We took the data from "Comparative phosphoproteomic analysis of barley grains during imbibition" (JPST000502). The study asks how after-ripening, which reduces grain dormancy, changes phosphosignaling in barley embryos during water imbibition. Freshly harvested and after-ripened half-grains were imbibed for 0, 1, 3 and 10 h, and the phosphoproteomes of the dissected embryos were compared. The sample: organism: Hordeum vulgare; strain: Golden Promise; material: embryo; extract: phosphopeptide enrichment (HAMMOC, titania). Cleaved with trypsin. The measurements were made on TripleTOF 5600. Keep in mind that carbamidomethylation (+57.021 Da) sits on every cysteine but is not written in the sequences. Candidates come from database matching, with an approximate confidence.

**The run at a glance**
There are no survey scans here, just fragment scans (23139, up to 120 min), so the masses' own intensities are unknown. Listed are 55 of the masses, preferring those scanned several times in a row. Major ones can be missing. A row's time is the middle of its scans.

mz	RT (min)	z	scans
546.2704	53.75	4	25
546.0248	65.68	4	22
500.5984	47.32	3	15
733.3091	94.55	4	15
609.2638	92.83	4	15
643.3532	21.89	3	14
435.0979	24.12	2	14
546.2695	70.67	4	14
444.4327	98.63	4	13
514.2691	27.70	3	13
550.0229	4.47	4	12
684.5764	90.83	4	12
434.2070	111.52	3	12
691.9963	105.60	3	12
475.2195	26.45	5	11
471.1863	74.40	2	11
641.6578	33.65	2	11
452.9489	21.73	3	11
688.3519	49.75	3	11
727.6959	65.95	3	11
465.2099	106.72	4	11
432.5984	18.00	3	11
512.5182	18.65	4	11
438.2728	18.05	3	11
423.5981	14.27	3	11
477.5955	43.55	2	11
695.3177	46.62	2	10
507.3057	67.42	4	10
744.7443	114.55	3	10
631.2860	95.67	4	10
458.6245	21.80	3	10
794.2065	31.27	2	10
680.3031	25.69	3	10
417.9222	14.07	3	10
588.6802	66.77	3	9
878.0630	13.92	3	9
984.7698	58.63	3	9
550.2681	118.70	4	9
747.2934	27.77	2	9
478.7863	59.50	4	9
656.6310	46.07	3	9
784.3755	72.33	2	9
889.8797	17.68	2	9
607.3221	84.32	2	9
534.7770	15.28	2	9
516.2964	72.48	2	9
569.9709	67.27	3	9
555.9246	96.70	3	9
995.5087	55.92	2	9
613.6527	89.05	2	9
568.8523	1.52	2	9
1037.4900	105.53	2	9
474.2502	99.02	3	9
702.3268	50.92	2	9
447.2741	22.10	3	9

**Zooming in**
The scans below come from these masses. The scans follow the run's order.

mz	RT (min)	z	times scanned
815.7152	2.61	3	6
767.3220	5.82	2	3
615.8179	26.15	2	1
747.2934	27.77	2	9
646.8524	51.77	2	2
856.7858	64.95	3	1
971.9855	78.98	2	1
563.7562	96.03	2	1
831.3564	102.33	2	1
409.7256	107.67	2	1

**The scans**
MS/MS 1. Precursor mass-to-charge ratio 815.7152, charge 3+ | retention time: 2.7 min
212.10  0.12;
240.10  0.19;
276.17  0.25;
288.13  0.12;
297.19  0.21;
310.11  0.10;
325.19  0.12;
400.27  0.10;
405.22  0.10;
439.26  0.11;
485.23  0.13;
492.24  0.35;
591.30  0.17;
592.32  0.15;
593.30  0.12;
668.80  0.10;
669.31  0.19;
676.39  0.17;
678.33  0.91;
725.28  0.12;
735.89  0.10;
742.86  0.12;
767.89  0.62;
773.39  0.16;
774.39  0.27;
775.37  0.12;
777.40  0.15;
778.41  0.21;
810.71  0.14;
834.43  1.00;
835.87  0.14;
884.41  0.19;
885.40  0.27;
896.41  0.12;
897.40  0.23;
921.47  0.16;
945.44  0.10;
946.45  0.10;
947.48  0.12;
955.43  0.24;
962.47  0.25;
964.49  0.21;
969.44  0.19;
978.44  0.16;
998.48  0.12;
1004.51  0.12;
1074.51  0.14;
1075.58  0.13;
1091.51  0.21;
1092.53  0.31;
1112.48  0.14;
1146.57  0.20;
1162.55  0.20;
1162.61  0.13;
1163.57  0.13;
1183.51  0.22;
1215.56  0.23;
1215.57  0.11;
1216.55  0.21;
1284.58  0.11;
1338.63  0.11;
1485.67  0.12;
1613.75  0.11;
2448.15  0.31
Marked peaks:
m/z 276.17: y(2)
m/z 310.11: internal GHD
m/z 405.22: y(3)
m/z 492.24: y(4)
m/z 591.30: y(5)
m/z 668.80: b(14)-H2O²⁺
m/z 678.33: y(6)
m/z 777.40: y(7)
m/z 834.43: y(8)
m/z 884.41: b(18)²⁺
m/z 945.44: y(9)-NH3
m/z 962.47: y(9)
m/z 978.44: b(10)-H2O
m/z 1074.51: y(10)-NH3
m/z 1091.51: y(10)
m/z 1162.55: y(11)
ID: MGVVGHDQATDATAEQGVSVSETR (90%)

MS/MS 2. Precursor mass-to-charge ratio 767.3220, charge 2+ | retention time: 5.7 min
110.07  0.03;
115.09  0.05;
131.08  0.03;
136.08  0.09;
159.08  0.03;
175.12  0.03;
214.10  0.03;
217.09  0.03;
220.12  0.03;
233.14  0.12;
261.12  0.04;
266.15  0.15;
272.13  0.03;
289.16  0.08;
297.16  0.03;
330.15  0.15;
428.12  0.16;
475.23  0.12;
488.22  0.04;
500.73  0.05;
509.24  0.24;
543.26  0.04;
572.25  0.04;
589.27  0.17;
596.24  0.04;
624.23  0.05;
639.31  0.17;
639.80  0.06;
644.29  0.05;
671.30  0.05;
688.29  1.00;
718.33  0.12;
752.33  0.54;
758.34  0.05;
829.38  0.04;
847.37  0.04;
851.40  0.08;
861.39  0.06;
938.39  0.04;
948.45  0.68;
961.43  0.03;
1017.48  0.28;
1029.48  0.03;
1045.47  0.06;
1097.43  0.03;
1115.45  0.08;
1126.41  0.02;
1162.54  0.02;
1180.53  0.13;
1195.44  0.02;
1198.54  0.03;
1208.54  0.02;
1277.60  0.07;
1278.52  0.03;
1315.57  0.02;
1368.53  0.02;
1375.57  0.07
Marked peaks:
m/z 136.08: imm. Y
m/z 159.08: b(2)
m/z 261.12: internal PY
m/z 272.13: y(3)-NH3
m/z 289.16: y(3)
m/z 428.12: internal PYS(+79.97)
m/z 475.23: y(5)
m/z 488.22: b(5)-H3PO4
m/z 509.24: y(10)-H3PO4²⁺
m/z 589.27: y(6)
m/z 688.29: y(12)²⁺
m/z 718.33: prec-H3PO4²⁺
m/z 752.33: y(7)
m/z 851.40: y(8)
m/z 948.45: y(9)
m/z 1017.48: y(10)-H3PO4
m/z 1115.45: y(10)
m/z 1180.53: y(11)-H3PO4
m/z 1277.60: y(12)-H3PO4
m/z 1278.52: y(11)
m/z 1375.57: y(12)
ID: SAPYS(+79.97)PVYNGEGGR (99%)

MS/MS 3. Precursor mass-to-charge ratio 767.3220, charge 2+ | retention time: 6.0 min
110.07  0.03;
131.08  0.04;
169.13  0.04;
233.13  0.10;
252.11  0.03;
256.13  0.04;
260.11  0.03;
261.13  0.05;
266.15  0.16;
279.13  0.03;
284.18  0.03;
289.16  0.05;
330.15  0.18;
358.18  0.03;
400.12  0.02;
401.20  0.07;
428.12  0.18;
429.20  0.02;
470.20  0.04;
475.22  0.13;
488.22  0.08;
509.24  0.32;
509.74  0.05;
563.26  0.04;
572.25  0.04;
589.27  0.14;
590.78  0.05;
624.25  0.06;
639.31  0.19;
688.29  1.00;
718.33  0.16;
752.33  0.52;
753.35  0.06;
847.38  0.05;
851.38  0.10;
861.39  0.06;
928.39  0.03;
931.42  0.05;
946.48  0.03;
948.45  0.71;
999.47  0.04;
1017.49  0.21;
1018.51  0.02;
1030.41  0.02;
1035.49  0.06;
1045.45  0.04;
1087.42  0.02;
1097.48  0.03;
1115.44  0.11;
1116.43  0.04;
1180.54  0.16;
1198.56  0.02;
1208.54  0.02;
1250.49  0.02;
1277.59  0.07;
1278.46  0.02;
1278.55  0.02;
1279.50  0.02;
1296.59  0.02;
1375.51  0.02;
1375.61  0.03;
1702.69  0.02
The same precursor as scan 2 and at about the same time. The peaks in common include that scan's y(3), y(5), y(6), y(7), y(9), y(10) and y(12)²⁺.
Marked peaks:
m/z 131.08: a(2)
m/z 256.13: b(3)
m/z 289.16: y(3)
m/z 475.22: y(5)
m/z 488.22: b(5)-H3PO4
m/z 509.24: y(10)-H3PO4²⁺
m/z 589.27: y(6)
m/z 590.78: y(11)-H3PO4²⁺
m/z 639.31: y(12)-H3PO4²⁺
m/z 688.29: y(12)²⁺
m/z 718.33: prec-H3PO4²⁺
m/z 752.33: y(7)
m/z 931.42: y(9)-NH3
m/z 948.45: y(9)
m/z 1017.49: y(10)-H3PO4
m/z 1115.44: y(10)
m/z 1116.43: b(10)
m/z 1180.54: y(11)-H3PO4
m/z 1277.59: y(12)-H3PO4
ID: SAPYS(+79.97)PVYNGEGGR (99%)

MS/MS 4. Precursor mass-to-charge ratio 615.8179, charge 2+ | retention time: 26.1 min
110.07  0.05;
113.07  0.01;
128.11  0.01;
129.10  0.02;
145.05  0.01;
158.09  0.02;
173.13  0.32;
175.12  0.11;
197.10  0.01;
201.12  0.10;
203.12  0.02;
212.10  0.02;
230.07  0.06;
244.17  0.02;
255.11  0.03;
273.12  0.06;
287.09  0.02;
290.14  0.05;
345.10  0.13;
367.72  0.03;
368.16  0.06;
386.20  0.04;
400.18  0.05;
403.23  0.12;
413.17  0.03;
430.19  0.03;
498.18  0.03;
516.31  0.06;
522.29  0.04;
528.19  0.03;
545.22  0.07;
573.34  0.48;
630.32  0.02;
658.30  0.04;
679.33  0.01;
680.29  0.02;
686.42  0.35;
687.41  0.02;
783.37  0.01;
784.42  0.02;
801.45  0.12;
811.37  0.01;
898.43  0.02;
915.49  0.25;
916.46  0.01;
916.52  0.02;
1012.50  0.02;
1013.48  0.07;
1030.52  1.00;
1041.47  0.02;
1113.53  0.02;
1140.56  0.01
Marked peaks:
m/z 158.09: y(1)-NH3
m/z 173.13: a(2)
m/z 175.12: y(1)
m/z 201.12: b(2)
m/z 273.12: y(2)-NH3
m/z 290.14: y(2)
m/z 345.10: internal DND
m/z 386.20: y(3)-NH3
m/z 400.18: internal NDIG
m/z 403.23: y(3)
m/z 413.17: b(4)-NH3
m/z 430.19: b(4)
m/z 516.31: y(4)
m/z 528.19: b(5)-NH3
m/z 545.22: b(5)
m/z 573.34: y(5)
m/z 658.30: b(6)
m/z 686.42: y(6)
m/z 784.42: y(7)-NH3
m/z 801.45: y(7)
m/z 811.37: b(8)-NH3
m/z 915.49: y(8)
m/z 1012.50: y(9)-H2O
m/z 1013.48: y(9)-NH3
m/z 1030.52: y(9)
ID: TVDNDIGIIDR (99%)

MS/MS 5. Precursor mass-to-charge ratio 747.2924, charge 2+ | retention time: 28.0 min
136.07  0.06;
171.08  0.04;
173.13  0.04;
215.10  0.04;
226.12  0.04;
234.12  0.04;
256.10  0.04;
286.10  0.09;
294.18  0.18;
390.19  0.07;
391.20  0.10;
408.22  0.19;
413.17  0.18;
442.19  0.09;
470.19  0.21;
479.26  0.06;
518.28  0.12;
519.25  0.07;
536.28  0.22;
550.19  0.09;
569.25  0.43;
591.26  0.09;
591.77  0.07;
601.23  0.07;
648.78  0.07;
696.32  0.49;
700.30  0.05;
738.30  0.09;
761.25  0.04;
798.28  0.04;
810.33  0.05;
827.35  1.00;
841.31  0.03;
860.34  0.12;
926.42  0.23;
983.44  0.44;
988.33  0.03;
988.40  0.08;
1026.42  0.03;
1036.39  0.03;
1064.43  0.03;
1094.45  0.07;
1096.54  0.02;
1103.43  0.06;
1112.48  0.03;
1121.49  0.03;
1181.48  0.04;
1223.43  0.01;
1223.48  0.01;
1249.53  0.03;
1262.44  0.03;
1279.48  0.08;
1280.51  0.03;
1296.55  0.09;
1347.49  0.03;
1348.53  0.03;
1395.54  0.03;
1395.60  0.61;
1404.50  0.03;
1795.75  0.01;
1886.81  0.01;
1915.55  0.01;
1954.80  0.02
Marked peaks:
m/z 215.10: b(2)
m/z 294.18: y(2)
m/z 391.20: y(3)-NH3
m/z 408.22: y(3)
m/z 413.17: b(4)-H3PO4
m/z 470.19: b(5)-H3PO4
m/z 479.26: y(4)
m/z 519.25: y(5)-NH3
m/z 536.28: y(5)
m/z 569.25: b(6)-H3PO4
m/z 591.26: y(11)-H3PO4²⁺
m/z 648.78: y(12)-H3PO4²⁺
m/z 696.32: y(6)
m/z 700.30: b(7)-H3PO4
m/z 798.28: b(7)
m/z 810.33: y(7)-NH3
m/z 827.35: y(7)
m/z 860.34: b(8)-H3PO4
m/z 926.42: y(8)
m/z 983.44: y(9)
m/z 988.40: b(10)-H3PO4
m/z 1112.48: y(10)
m/z 1262.44: y(11)-NH3
m/z 1279.48: y(11)
m/z 1296.55: y(12)-H3PO4
m/z 1347.49: b(12)
ID: VDS(+79.97)EGVMCGANFK (99%)

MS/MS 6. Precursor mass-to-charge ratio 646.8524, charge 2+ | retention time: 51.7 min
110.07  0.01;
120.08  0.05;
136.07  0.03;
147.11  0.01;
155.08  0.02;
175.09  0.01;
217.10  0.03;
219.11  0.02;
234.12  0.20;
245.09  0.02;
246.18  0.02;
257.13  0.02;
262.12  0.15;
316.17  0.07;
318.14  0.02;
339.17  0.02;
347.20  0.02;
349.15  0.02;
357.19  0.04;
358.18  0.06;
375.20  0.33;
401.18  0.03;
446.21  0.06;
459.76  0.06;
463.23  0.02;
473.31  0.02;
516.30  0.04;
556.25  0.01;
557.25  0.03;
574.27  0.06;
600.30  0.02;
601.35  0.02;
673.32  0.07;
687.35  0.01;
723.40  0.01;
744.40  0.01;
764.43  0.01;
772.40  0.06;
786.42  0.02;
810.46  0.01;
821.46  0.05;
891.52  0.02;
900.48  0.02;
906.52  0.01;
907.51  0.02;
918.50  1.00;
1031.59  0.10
Marked peaks:
m/z 120.08: imm. F
m/z 136.07: imm. Y
m/z 147.11: y(1)
m/z 155.08: internal PG
m/z 234.12: a(2)
m/z 245.09: b(2)-NH3
m/z 246.18: y(2)
m/z 257.13: internal QQ
m/z 262.12: b(2)
m/z 318.14: internal PGY
m/z 347.20: a(3)
m/z 357.19: b(3)-H2O
m/z 358.18: b(3)-NH3
m/z 375.20: b(3)
m/z 446.21: internal PGYQ
m/z 459.76: y(8)²⁺
m/z 473.31: y(4)
m/z 516.30: y(9)²⁺
m/z 574.27: internal PGYQQ
m/z 764.43: y(6)
m/z 821.46: y(7)
m/z 918.50: y(8)
m/z 1031.59: y(9)
ID: NFLPGYQQVVK (99%)

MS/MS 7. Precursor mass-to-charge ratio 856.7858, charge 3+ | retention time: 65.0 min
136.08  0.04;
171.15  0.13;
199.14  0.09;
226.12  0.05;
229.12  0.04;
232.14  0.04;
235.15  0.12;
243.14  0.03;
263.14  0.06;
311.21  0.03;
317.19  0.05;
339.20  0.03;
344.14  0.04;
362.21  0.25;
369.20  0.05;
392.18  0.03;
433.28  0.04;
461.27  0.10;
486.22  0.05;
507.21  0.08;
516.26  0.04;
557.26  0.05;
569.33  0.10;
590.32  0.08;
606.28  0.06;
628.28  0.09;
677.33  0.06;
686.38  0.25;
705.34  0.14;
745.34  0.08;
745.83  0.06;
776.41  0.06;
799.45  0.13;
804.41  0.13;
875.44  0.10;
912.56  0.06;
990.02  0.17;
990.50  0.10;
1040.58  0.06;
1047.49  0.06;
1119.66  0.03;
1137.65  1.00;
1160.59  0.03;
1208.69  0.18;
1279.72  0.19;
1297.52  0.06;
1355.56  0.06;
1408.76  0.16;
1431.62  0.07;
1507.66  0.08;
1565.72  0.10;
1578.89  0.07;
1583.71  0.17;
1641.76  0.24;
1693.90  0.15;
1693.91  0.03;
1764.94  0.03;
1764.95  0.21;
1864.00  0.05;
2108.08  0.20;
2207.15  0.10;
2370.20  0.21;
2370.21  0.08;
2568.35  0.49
Marked peaks:
m/z 136.08: imm. Y
m/z 171.15: a(2)
m/z 199.14: b(2)
m/z 226.12: internal APG
m/z 229.12: internal VE
m/z 232.14: y(2)
m/z 235.15: internal VY-CO
m/z 263.14: internal VY
m/z 339.20: internal PGAL
m/z 344.14: internal VED
m/z 362.21: b(3)
m/z 369.20: y(3)
m/z 392.18: internal YVE
m/z 433.28: a(4)
m/z 461.27: b(4)
m/z 507.21: internal YVED
m/z 516.26: y(4)
m/z 569.33: y(11)²⁺
m/z 590.32: b(5)
m/z 686.38: y(6)
m/z 705.34: b(6)
m/z 799.45: y(7)
m/z 804.41: b(7)
m/z 875.44: b(8)
m/z 912.56: y(8)
m/z 990.02: y(20)²⁺
m/z 1040.58: y(10)
m/z 1047.49: b(10)
m/z 1137.65: y(11)
m/z 1160.59: b(11)
m/z 1208.69: y(12)
m/z 1279.72: y(13)
m/z 1408.76: y(14)
m/z 1578.89: y(16)
m/z 1693.90: y(17)
m/z 1764.94: y(18)
m/z 1864.00: y(19)
m/z 2108.08: y(21)
m/z 2207.15: y(22)
m/z 2370.21: y(23)
m/z 2568.35: prec
ID: VVYVEDVADGLEAAPGALIGLFHGR (99%)

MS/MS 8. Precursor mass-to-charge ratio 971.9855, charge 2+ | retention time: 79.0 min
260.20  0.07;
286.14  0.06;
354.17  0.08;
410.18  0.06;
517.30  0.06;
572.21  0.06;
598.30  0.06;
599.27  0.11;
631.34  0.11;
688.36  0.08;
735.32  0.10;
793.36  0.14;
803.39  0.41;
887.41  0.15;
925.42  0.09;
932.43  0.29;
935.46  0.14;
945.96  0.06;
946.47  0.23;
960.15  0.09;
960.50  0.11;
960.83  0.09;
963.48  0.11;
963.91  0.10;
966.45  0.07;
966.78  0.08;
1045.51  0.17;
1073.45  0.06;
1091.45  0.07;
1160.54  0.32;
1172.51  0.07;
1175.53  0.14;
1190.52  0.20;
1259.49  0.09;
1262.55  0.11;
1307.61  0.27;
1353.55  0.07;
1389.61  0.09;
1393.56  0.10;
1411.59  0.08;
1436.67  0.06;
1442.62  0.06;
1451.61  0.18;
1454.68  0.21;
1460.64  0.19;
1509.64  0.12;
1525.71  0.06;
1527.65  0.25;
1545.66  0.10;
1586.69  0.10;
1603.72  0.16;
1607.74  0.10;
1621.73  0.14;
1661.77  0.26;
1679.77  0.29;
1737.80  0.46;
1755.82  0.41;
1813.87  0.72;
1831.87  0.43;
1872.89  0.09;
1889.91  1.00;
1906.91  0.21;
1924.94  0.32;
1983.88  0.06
Marked peaks: no assignments
ID: unknown

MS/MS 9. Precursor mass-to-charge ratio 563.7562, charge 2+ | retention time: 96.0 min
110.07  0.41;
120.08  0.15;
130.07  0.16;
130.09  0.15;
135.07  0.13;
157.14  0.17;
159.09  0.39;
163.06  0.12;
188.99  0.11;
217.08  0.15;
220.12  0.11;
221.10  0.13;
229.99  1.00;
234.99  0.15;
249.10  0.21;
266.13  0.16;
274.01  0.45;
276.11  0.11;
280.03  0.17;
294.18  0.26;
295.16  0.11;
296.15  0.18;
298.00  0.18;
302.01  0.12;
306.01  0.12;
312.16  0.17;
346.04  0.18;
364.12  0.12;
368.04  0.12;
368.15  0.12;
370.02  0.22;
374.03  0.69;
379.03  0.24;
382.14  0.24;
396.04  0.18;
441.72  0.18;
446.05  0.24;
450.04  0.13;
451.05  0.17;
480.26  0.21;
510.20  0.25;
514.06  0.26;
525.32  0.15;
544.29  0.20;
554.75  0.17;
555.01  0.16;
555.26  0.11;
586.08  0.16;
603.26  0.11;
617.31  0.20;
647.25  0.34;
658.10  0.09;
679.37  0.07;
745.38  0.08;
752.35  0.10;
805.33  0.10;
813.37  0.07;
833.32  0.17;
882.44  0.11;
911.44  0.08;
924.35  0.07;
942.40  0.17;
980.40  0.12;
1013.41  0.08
Marked peaks:
m/z 110.07: imm. H
m/z 120.08: imm. F
m/z 159.09: imm. W
m/z 217.08: a(2)
m/z 294.18: y(2)
m/z 364.12: b(3)-H2O
m/z 382.14: b(3)
m/z 441.72: y(6)²⁺
m/z 480.26: y(3)
m/z 510.20: b(4)
m/z 554.75: prec-H2O²⁺
m/z 617.31: y(4)
m/z 647.25: b(5)
m/z 745.38: y(5)
m/z 833.32: b(6)
m/z 882.44: y(6)
m/z 980.40: b(7)
ID: DEHQHWFK (99%)

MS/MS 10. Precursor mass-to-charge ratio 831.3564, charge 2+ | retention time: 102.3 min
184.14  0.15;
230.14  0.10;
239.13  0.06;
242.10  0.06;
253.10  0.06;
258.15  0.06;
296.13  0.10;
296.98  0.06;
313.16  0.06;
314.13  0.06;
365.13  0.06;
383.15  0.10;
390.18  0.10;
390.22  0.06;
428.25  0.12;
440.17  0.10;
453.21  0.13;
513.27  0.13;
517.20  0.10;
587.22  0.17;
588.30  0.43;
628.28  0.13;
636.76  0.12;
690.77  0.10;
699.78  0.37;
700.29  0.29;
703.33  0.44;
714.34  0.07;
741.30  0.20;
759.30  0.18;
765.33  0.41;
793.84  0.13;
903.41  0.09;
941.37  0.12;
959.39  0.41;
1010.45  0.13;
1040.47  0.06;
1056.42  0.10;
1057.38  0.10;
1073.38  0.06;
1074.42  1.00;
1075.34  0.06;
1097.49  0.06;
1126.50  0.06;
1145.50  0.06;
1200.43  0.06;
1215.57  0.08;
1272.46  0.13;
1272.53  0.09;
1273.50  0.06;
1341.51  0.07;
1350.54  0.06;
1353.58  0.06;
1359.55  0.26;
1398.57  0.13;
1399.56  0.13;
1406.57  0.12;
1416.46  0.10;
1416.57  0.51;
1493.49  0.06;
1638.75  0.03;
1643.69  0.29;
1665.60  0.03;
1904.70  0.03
Marked peaks:
m/z 453.21: b(6)-CH4SO
m/z 513.27: internal PTSGIG
m/z 517.20: b(6)
m/z 588.30: y(7)
m/z 703.33: y(8)
m/z 741.30: b(9)-H2O
m/z 759.30: b(9)
m/z 903.41: y(10)
m/z 941.37: b(11)-H2O
m/z 959.39: b(11)
m/z 1056.42: b(12)-H2O
m/z 1057.38: b(12)-NH3
m/z 1074.42: b(12)
m/z 1145.50: y(13)
m/z 1272.53: b(14)
m/z 1341.51: b(15)-H2O
m/z 1359.55: b(15)
m/z 1398.57: b(16)-H2O
m/z 1399.56: b(16)-NH3
m/z 1406.57: y(16)
m/z 1416.57: b(16)
ID: GPTGGM(+15.99)GGQAEDPTSGIGG (85%); alternatively other (15%)

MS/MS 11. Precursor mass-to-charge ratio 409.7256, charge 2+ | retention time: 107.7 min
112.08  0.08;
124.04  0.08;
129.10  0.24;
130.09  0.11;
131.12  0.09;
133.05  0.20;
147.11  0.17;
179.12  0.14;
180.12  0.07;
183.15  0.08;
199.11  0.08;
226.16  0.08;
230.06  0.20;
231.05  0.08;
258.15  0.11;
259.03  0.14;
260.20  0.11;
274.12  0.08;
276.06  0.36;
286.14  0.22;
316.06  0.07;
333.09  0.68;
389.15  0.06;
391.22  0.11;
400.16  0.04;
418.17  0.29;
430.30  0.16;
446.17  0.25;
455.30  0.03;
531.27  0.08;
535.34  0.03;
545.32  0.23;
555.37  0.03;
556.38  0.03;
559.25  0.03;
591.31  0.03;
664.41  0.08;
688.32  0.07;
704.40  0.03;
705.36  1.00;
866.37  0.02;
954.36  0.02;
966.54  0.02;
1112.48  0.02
Marked peaks:
m/z 130.09: y(1)-NH3
m/z 147.11: y(1)
m/z 260.20: y(2)
m/z 274.12: b(2)
m/z 286.14: internal DGI
m/z 333.09: internal CDG
m/z 389.15: b(3)
m/z 418.17: a(4)
m/z 430.30: y(4)
m/z 446.17: b(4)
m/z 559.25: b(5)
m/z 705.36: y(6)
ID: ICDGILK (99%)

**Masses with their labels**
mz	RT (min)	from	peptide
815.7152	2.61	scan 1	MGVVGHDQATDATAEQGVSVSETR
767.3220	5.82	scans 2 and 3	SAPYS(+79.97)PVYNGEGGR
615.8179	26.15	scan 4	TVDNDIGIIDR
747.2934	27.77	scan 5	VDS(+79.97)EGVMCGANFK
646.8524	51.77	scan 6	NFLPGYQQVVK
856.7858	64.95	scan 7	VVYVEDVADGLEAAPGALIGLFHGR
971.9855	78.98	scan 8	unknown
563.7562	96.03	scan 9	DEHQHWFK
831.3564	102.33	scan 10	GPTGGM(+15.99)GGQAEDPTSGIGG
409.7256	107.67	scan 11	ICDGILK